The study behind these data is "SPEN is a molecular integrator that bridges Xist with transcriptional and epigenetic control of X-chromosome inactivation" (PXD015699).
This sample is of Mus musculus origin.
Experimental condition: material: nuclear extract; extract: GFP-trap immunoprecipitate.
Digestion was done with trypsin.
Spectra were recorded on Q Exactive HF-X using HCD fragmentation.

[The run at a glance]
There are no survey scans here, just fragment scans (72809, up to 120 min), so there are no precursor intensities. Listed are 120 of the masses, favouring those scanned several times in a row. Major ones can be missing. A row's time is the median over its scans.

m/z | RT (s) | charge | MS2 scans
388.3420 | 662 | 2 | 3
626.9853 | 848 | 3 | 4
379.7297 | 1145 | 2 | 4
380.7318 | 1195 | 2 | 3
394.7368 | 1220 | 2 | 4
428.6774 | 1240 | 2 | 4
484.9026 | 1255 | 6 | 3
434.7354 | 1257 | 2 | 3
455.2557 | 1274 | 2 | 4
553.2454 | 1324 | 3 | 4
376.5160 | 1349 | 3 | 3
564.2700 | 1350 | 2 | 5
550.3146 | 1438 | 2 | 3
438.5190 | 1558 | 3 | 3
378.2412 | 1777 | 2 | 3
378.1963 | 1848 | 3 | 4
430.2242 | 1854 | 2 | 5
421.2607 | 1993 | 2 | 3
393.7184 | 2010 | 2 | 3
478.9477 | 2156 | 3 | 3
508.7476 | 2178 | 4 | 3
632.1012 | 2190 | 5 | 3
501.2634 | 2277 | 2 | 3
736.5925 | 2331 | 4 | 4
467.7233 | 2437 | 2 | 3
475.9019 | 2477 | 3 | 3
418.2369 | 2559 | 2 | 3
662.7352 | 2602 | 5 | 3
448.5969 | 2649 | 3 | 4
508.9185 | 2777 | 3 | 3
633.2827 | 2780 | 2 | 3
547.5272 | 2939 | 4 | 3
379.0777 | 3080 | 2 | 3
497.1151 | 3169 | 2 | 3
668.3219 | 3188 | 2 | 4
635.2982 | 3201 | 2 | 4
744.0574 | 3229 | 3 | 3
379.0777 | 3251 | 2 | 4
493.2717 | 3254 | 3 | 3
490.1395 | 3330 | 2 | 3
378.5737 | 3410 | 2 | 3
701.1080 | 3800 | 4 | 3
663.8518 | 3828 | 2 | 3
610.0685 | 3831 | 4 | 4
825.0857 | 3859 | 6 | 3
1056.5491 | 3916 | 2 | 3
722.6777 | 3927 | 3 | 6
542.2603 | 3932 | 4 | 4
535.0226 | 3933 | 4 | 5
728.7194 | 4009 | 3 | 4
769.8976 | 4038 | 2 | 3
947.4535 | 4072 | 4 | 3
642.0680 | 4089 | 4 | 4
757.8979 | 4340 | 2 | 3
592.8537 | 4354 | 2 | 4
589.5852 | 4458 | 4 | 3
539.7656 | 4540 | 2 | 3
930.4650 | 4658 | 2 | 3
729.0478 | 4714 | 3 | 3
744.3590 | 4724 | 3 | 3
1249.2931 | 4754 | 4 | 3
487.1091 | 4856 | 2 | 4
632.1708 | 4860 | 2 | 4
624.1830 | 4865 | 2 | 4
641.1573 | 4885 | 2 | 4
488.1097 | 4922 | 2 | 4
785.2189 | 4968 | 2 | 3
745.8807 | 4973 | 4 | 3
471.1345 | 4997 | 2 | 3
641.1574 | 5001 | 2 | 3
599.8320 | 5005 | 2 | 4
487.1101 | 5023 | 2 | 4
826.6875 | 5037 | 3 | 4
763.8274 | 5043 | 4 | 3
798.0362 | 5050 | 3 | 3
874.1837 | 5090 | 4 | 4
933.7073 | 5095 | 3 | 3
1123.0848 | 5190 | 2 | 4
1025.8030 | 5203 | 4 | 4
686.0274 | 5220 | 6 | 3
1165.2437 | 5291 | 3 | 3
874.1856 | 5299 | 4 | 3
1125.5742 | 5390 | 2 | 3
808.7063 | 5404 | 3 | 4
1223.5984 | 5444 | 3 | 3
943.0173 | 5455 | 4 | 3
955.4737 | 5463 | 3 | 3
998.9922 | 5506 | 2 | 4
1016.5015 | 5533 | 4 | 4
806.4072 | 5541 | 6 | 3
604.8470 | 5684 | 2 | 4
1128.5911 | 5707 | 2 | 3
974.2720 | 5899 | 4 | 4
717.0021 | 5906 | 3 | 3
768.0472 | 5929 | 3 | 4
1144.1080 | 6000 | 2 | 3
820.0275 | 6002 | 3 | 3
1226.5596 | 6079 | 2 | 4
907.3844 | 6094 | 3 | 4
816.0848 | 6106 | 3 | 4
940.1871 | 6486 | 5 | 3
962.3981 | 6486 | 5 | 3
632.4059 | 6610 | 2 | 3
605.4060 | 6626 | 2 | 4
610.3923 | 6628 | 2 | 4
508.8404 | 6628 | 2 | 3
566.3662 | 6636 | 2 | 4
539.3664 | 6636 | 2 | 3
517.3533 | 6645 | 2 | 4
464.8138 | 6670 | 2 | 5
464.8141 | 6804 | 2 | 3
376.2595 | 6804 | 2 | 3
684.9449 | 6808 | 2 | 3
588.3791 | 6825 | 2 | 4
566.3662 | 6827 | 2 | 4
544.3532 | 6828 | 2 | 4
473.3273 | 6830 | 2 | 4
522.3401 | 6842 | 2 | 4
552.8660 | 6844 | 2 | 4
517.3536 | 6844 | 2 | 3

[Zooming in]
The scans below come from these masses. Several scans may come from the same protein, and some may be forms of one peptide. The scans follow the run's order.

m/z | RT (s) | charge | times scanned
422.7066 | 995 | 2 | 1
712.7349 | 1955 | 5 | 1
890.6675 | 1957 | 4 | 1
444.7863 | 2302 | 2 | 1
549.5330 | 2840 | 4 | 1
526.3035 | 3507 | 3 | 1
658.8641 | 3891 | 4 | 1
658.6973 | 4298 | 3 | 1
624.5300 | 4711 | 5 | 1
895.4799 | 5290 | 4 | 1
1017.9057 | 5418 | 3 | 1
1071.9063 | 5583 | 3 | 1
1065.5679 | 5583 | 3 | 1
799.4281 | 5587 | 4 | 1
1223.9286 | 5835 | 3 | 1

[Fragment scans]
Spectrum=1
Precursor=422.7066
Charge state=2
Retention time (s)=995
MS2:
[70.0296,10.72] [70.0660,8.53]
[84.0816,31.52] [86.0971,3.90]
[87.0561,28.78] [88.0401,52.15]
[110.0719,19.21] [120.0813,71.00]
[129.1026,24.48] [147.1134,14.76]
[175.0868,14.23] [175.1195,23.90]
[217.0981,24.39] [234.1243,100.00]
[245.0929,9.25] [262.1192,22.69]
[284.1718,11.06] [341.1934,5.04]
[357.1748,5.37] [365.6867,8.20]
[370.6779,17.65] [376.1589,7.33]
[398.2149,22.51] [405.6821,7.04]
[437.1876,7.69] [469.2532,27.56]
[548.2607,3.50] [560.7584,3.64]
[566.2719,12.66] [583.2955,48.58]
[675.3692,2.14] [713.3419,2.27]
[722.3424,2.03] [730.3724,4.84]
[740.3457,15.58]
Best match: NFNAGGHK
ID confidence: 99%
Could also be: none in contention
From: Non-selective voltage-gated ion channel VDAC3 (Vdac3, Q60931)
Labelled peaks: imm. K-NH3 84.0816, a1 87.0561, imm. H 110.0719, imm. F 120.0813, y1-H2O 129.1026, y1 147.1134, a2 234.1243, b2-NH3 245.0929, b2 262.1192, y2 284.1718, y3 341.1934, y7-NH3²⁺ 357.1748, y7²⁺ 365.6867, b3 376.1589, y4 398.2149, y5 469.2532, y6-NH3 566.2719, y6 583.2955, y7-NH3 713.3419

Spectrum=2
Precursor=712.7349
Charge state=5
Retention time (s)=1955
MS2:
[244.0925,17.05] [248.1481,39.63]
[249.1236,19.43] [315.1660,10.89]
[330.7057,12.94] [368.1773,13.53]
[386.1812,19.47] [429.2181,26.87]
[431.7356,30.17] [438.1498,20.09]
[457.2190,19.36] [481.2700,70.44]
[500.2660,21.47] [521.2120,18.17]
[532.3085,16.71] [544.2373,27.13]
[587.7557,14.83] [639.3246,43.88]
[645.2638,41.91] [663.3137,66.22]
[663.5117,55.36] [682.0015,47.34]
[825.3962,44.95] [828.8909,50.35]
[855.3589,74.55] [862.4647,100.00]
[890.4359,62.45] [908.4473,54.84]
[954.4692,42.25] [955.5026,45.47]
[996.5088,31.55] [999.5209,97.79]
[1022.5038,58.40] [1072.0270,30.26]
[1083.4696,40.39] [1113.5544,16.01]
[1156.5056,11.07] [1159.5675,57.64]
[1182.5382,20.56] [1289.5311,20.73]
Best match: FTHAKEEEDSDQVEVPRDQENDVSDKQSAVK
ID confidence: 90%
Could also be: none in contention
From: G patch domain-containing protein 1 (Gpatch1, Q9DBM1)
Labelled peaks: int(DQ) 244.0925, b2 249.1236, y6²⁺ 330.7057, b3 386.1812, y8²⁺ 431.7356, b4 457.2190, y9²⁺ 481.2700, y5 532.3085, b9²⁺ 544.2373, b10²⁺ 587.7557, b11²⁺ 645.2638, y18³⁺ 682.0015, b7-H2O 825.3962, y8 862.4647, y16²⁺ 908.4473, y18²⁺ 1022.5038, y19²⁺ 1072.0270, b11 1289.5311

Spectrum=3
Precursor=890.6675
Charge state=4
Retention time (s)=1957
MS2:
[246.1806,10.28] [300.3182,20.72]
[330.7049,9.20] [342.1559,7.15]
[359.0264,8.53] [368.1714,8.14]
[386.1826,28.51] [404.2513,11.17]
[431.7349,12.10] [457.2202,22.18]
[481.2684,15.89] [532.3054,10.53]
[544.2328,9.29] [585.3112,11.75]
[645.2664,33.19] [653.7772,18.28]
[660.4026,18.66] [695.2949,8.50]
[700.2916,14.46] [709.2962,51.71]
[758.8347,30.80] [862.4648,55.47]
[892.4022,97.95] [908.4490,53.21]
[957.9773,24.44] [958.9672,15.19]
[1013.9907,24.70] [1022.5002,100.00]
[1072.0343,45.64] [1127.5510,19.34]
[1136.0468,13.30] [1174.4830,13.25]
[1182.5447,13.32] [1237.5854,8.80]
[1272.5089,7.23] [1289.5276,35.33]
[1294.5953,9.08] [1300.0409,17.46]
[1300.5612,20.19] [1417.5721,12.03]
Same neutral mass as scan 2, in a different charge state and at about the same time. Recurring here: scan 2's y5, y6²⁺, y8, y8²⁺, y9²⁺, y16²⁺, y18²⁺ and y19²⁺.
Best match: FTHAKEEEDSDQVEVPRDQENDVSDKQSAVK
ID confidence: 99%
Could also be: none in contention
From: G patch domain-containing protein 1 (Gpatch1, Q9DBM1)
Labelled peaks: y2 246.1806, y6²⁺ 330.7049, b3-H2O 368.1714, b3 386.1826, y4 404.2513, y8²⁺ 431.7349, b4 457.2202, y9²⁺ 481.2684, y5 532.3054, b9²⁺ 544.2328, b5 585.3112, b11²⁺ 645.2664, y6 660.4026, b12-H2O²⁺ 700.2916, b12²⁺ 709.2962, b13²⁺ 758.8347, y8 862.4648, y16²⁺ 908.4490, y17²⁺ 957.9773, y18-NH3²⁺ 1013.9907, y18²⁺ 1022.5002, y19²⁺ 1072.0343, y20-NH3²⁺ 1127.5510, y20²⁺ 1136.0468, b10 1174.4830, b11-NH3 1272.5089, b11 1289.5276, y23²⁺ 1294.5953, b22²⁺ 1300.0409, b12 1417.5721

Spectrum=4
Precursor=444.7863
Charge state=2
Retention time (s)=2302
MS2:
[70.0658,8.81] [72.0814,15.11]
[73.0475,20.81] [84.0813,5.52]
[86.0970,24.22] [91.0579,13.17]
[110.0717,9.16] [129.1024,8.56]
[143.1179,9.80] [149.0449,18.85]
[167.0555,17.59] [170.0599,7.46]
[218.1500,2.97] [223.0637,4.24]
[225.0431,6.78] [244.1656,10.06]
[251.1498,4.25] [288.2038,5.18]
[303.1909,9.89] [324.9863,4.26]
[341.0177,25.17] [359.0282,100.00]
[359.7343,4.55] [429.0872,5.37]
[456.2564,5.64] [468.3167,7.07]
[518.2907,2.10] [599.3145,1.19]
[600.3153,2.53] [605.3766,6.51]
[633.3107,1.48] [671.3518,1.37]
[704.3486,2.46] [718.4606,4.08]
Best match: AVLHVALR[Label:13C(6)15N(4)]
ID confidence: 60%
Could also be: none in contention
From: Glucose-6-phosphate isomerase (Gpi, P06745), if the peptide is right
Labelled peaks: imm. V 72.0814, imm. L/I 86.0970, imm. H 110.0717, a2 143.1179, y5²⁺ 303.1909, y6²⁺ 359.7343, y4 468.3167, y5 605.3766, y6 718.4606

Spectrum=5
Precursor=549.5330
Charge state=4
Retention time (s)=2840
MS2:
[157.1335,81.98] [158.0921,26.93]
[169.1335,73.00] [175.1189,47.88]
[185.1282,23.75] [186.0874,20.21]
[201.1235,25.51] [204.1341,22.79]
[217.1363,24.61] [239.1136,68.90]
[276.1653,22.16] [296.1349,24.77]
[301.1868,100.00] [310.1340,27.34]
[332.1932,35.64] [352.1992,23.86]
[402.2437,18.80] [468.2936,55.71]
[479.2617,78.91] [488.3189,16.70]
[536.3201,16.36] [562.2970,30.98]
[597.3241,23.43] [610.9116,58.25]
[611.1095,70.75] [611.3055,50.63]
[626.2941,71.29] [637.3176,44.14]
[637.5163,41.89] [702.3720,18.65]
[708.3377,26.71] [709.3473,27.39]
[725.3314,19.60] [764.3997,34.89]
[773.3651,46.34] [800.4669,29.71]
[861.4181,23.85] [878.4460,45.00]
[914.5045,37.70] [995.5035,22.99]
Best match: THNEHLAGVLKDYSDITPGK
ID confidence: 60%
Could also be: none in contention
From: General transcription factor IIE subunit 2 (Gtf2e2, Q9D902), if the peptide is right
Labelled peaks: y2 204.1341, b2 239.1136, y3 301.1868, b5²⁺ 310.1340

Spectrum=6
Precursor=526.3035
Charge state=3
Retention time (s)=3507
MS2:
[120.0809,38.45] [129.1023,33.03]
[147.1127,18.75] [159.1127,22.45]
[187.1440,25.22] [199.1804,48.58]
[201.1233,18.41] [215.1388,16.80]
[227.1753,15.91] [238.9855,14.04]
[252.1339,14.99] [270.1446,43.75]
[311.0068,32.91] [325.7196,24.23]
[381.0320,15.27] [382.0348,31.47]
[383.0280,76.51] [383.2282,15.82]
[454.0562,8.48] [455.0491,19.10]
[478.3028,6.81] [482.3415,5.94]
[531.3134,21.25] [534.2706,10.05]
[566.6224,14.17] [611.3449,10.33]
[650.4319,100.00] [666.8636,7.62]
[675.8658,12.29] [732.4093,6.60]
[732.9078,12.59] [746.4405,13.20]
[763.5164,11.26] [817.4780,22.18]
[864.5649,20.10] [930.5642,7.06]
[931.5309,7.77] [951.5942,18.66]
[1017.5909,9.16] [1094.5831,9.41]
Best match: ILEGFSLASKPLSSK
ID confidence: 99%
Could also be: none in contention
From: G patch domain-containing protein 1 (Gpatch1, Q9DBM1)
Labelled peaks: imm. F 120.0809, y1-H2O 129.1023, y1 147.1127, a2 199.1804, b2 227.1753, y5 531.3134, y12²⁺ 611.3449, y13-H2O²⁺ 666.8636, y13²⁺ 675.8658, y14²⁺ 732.4093, y7 746.4405, y8 817.4780, y9 930.5642, y10 1017.5909

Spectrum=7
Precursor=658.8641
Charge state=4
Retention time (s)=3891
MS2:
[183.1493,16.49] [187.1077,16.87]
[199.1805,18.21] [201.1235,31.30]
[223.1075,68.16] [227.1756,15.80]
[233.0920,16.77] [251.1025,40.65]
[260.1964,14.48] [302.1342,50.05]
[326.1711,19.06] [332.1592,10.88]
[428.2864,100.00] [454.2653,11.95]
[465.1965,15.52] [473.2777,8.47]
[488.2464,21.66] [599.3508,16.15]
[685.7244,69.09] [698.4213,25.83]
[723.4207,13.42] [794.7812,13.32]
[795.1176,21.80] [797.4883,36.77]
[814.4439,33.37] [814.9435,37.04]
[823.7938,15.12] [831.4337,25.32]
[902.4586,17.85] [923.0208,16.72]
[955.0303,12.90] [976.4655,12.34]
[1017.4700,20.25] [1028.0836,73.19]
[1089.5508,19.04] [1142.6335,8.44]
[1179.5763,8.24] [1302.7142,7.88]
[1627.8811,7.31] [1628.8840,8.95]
Best match: YSVDIPLDKTVVNKDVFRDPALK
ID confidence: 90%
Could also be: none in contention
From: Large ribosomal subunit protein eL27 (Rpl27, P61358)
Labelled peaks: int(SV) 187.1077, int(TV) 201.1235, a2 223.1075, b2-H2O 233.0920, b2 251.1025, y2 260.1964, int(SVD) 302.1342, int(DIP) 326.1711, b3-H2O 332.1592, y4 428.2864, int(PLDK) 454.2653, b4 465.1965, y8²⁺ 473.2777, y18³⁺ 685.7244, y19³⁺ 723.4207, y21³⁺ 794.7812, y21³⁺ 13C 795.1176, y22³⁺ 823.7938, y16²⁺ 923.0208, y18²⁺ 1028.0836, y11 1302.7142
Another precursor seems to contribute: TRIIDVVYNASNNELVR [z=3] - b5 599.3508, b6 698.4213, b7 797.4883, y7 831.4337, y10 1179.5763

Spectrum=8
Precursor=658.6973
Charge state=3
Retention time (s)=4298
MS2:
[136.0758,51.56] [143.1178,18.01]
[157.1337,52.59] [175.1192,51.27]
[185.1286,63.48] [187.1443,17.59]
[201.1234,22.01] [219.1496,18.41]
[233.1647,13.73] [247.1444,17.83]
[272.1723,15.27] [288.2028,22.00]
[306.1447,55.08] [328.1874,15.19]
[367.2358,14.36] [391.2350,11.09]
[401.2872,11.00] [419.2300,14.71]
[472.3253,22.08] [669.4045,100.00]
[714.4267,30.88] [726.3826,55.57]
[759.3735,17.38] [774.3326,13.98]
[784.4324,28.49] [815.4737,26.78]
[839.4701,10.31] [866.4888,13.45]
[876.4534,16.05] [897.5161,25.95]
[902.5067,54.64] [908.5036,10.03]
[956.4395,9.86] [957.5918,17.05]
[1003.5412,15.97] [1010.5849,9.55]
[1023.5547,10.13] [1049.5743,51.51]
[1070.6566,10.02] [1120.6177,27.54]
Best match: ALVTLGNNAAFSTNQAIIR
ID confidence: 99%
Could also be: none in contention
From: Armadillo repeat-containing protein 10 (Armc10, Q9D0L7)
Labelled peaks: a2 157.1337, y1 175.1192, b2 185.1286, int(VT) 201.1234, y2 288.2028, int(AFS) 306.1447, b4-H2O 367.2358, y3 401.2872, y4 472.3253, y6 714.4267, y7 815.4737, y8 902.5067, y9 1049.5743, y10 1120.6177

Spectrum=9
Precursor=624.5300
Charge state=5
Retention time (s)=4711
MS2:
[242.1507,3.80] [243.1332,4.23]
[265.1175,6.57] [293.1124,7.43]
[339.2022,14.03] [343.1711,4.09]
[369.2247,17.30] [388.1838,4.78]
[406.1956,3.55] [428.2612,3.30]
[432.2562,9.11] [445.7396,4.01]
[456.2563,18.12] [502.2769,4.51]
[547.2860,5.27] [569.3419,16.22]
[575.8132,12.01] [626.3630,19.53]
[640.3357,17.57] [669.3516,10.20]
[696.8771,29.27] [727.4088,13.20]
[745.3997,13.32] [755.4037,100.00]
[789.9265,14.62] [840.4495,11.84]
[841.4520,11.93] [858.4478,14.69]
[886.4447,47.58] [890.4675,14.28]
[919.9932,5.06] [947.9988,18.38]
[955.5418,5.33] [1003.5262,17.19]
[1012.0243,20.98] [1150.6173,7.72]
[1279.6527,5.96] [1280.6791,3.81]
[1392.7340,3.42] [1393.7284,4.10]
Best match: RGELLGEMPIQGSATSVLEFLSQKDKER
ID confidence: 99%
Could also be: none in contention
From: G patch domain-containing protein 1 (Gpatch1, Q9DBM1)
Labelled peaks: int(IQ) 242.1507, int(EL) 243.1332, int(PIQ) 339.2022, b3 343.1711, a4 428.2612, y3 432.2562, y7²⁺ 445.7396, b4 456.2563, y8²⁺ 502.2769, y4 547.2860, b5 569.3419, y9²⁺ 575.8132, b6 626.3630, y10²⁺ 640.3357, y11²⁺ 696.8771, a7 727.4088, b7 755.4037, y13²⁺ 789.9265, y14²⁺ 840.4495, a8 858.4478, b8 886.4447, y7 890.4675, y17²⁺ 947.9988, y18²⁺ 1012.0243, y9 1150.6173, y10 1279.6527, y11 1392.7340, y11 13C 1393.7284

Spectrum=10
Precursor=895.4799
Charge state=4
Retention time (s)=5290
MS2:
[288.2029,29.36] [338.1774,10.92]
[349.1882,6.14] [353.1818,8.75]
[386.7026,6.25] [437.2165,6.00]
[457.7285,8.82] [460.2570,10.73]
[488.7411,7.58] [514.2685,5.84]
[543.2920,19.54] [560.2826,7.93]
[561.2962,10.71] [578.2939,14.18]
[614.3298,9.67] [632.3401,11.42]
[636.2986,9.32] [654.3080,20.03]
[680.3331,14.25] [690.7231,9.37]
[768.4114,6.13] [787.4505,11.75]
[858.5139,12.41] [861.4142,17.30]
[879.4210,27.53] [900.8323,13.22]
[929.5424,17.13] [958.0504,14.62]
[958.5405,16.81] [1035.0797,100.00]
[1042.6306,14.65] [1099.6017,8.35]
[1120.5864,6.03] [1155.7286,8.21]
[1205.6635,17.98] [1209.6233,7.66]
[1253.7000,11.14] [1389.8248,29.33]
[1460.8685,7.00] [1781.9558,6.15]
Best match: EATPPGTPGAPPPPATAPGPGGATAAPHLLAASILADLR
ID confidence: 90%
Could also be: none in contention
From: Krueppel-like factor 16 (Klf16, P58334)
Labelled peaks: y2 288.2029, int(TPPG) 353.1818, int(PGPGGA) 437.2165, int(PPPPA) 460.2570, b7-H2O 636.2986, b7 654.3080, y8 858.5139, b10-H2O 861.4142, b10 879.4210, y29³⁺ 900.8323, y9 929.5424, y20²⁺ 958.0504, y22²⁺ 1035.0797, y10 1042.6306, y11 1155.7286, y27²⁺ 1253.7000, y13 1389.8248, y14 1460.8685

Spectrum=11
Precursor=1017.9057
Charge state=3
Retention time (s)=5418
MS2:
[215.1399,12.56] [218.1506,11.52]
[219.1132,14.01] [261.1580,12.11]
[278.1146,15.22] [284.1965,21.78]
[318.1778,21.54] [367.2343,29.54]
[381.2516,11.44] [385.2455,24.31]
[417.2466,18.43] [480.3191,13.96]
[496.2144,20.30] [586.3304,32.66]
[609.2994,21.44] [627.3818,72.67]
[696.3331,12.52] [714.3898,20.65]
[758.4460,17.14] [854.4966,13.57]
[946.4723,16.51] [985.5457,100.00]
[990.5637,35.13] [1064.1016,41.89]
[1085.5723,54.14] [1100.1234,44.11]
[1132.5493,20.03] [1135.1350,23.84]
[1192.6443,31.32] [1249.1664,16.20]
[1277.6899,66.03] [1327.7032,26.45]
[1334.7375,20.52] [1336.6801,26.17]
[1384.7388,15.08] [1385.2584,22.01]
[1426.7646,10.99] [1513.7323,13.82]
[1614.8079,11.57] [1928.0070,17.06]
Best match: ALVTLGNNAAFSTNQAIIRELGGIPIVGNK
ID confidence: 90%
Could also be: none in contention
From: Armadillo repeat-containing protein 10 (Armc10, Q9D0L7)
Labelled peaks: int(TL) 215.1399, int(AF) 219.1132, y2 261.1580, b3 284.1965, y3 318.1778, b4-H2O 367.2343, int(GIPI) 381.2516, b4 385.2455, y4 417.2466, b5-H2O 480.3191, y6 627.3818, y9 854.4966, y19²⁺ 990.5637, y20²⁺ 1064.1016, y22²⁺ 1135.1350, y24²⁺ 1249.1664, y25²⁺ 1277.6899, y27²⁺ 1384.7388

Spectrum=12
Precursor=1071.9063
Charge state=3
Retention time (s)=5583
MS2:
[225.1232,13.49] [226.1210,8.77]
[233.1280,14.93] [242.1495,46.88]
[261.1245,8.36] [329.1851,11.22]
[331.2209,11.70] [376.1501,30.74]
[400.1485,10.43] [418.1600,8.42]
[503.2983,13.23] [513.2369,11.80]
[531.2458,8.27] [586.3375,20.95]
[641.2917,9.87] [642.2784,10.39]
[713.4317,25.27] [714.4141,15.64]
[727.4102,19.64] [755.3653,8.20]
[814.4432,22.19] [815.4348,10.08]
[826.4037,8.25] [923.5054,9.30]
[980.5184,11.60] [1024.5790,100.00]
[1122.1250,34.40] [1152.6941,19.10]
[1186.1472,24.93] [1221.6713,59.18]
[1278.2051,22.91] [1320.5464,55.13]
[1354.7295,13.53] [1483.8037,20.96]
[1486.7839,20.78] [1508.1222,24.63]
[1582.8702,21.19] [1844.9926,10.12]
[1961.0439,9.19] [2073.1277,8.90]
Best match: LQSNSEIAQGILDYVVETTKPISPANQGIK
ID confidence: 99%
Could also be: none in contention
From: Krev interaction trapped protein 1 (Krit1, Q6S5J6)
Labelled peaks: b2-NH3 225.1232, b2 242.1495, b3 329.1851, int(SNSE) 418.1600, b5-NH3 513.2369, b6-H2O 641.2917, b6-NH3 642.2784, y7 727.4102, b7-NH3 755.3653, y8 814.4432, b8-NH3 826.4037, y18²⁺ 980.5184, y10 1024.5790, y21²⁺ 1122.1250, y11 1152.6941, y22²⁺ 1186.1472, y23²⁺ 1221.6713, y24²⁺ 1278.2051, y14 1483.8037, y28²⁺ 1486.7839, y15 1582.8702, y17 1844.9926, y19 2073.1277

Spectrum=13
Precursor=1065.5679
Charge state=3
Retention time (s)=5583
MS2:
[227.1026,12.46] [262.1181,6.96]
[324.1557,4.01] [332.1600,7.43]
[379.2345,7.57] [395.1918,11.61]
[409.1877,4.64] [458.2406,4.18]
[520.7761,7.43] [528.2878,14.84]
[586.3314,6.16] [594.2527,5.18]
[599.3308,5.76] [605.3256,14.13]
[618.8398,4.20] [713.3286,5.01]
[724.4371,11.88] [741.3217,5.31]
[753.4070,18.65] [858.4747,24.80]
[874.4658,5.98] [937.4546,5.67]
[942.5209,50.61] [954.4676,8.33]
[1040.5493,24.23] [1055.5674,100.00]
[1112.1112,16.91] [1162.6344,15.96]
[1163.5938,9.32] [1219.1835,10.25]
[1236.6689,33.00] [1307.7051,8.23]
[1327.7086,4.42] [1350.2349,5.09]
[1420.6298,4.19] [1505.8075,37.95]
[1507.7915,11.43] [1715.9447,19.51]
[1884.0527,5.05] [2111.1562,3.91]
Best match: YSVFNFLTLPEPAPLPTAPVPSEKAPQQR
ID confidence: 90%
Could also be: none in contention
From: G patch domain-containing protein 1 (Gpatch1, Q9DBM1)
Labelled peaks: int(PE) 227.1026, int(FN) 262.1181, int(PEP) 324.1557, b3-H2O 332.1600, int(PAPL) 379.2345, int(PEPA) 395.1918, int(FNF) 409.1877, y9²⁺ 520.7761, y4 528.2878, b5-NH3 594.2527, y5 599.3308, int(PEPAPL) 605.3256, y11²⁺ 618.8398, b6-NH3 741.3217, y14²⁺ 753.4070, y16²⁺ 858.4747, y18²⁺ 942.5209, b8-H2O 954.4676, y9 1040.5493, y20²⁺ 1055.5674, y21²⁺ 1112.1112, y22²⁺ 1162.6344, y23²⁺ 1219.1835, y11 1236.6689, y12 1307.7051, y14 1505.8075, y28-NH3²⁺ 1507.7915, y16 1715.9447

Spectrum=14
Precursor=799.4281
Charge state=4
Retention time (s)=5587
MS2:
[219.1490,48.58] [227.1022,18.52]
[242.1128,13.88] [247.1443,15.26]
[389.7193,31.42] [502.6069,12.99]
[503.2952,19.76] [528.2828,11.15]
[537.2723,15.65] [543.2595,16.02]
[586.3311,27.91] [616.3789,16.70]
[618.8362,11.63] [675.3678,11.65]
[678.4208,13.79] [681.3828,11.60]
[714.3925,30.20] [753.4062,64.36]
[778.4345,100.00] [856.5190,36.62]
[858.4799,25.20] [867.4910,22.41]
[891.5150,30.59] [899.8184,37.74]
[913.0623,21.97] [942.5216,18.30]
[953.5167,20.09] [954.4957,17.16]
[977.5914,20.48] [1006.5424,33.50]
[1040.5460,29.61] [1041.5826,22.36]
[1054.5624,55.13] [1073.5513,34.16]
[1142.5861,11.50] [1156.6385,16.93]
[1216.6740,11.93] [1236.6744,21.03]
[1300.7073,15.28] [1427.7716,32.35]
The same neutral mass as scan 13, at another charge and at about the same time. Shared peaks include scan 13's y4, y9, y11, y11²⁺, y14²⁺, y16²⁺ and y18²⁺.
Best match: YSVFNFLTLPEPAPLPTAPVPSEKAPQQR
ID confidence: 60%
Could also be: none in contention
From: G patch domain-containing protein 1 (Gpatch1, Q9DBM1), if the peptide is right
Labelled peaks: y14³⁺ 502.6069, y4 528.2828, y11²⁺ 618.8362, y14²⁺ 753.4062, y16²⁺ 858.4799, y18²⁺ 942.5216, y9 1040.5460, y11 1236.6744

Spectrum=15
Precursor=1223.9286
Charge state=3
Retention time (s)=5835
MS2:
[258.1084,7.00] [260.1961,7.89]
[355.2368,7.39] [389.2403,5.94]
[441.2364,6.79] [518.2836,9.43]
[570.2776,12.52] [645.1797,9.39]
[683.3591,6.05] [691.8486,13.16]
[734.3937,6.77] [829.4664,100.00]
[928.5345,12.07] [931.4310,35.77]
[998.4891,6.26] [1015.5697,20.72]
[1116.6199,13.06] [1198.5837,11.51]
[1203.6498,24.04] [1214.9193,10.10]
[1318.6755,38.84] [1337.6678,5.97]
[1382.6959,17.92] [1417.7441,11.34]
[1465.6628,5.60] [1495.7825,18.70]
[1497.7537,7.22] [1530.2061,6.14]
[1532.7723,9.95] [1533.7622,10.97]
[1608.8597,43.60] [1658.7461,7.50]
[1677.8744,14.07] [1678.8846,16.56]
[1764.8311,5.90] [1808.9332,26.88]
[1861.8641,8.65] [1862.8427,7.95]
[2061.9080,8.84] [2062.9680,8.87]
Best match: not identified

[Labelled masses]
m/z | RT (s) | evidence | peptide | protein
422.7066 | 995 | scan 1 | NFNAGGHK | Vdac3
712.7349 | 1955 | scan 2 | FTHAKEEEDSDQVEVPRDQENDVSDKQSAVK | Gpatch1
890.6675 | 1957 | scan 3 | FTHAKEEEDSDQVEVPRDQENDVSDKQSAVK | Gpatch1
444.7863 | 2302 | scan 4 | AVLHVALR[Label:13C(6)15N(4)] (uncertain) | Gpi, if the peptide is right
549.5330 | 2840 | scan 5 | THNEHLAGVLKDYSDITPGK (uncertain) | Gtf2e2, if the peptide is right
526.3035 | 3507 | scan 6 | ILEGFSLASKPLSSK | Gpatch1
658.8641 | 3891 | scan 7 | YSVDIPLDKTVVNKDVFRDPALK | Rpl27
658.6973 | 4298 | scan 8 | ALVTLGNNAAFSTNQAIIR | Armc10
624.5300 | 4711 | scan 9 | RGELLGEMPIQGSATSVLEFLSQKDKER | Gpatch1
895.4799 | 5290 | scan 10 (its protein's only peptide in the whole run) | EATPPGTPGAPPPPATAPGPGGATAAPHLLAASILADLR | Klf16 (rests on one peptide)
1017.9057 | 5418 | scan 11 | ALVTLGNNAAFSTNQAIIRELGGIPIVGNK | Armc10
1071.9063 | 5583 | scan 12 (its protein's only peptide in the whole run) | LQSNSEIAQGILDYVVETTKPISPANQGIK | Krit1 (rests on one peptide)
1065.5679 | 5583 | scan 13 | YSVFNFLTLPEPAPLPTAPVPSEKAPQQR | Gpatch1
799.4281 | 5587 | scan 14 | YSVFNFLTLPEPAPLPTAPVPSEKAPQQR (uncertain) | Gpatch1, if the peptide is right
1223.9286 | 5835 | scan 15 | unknown | -

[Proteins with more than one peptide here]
- Scans 2, 3, 6, 9 and 13: 4 peptides of G patch domain-containing protein 1 (Gpatch1, Q9DBM1). These scans cover residues 346-360, 419-446, 569-599 and 645-673 of its 930 residues. Scan 14 may belong here too.
- Scans 8 and 11: 2 peptides of Armadillo repeat-containing protein 10 (Armc10, Q9D0L7). These scans cover residues 80-109 of its 306 residues.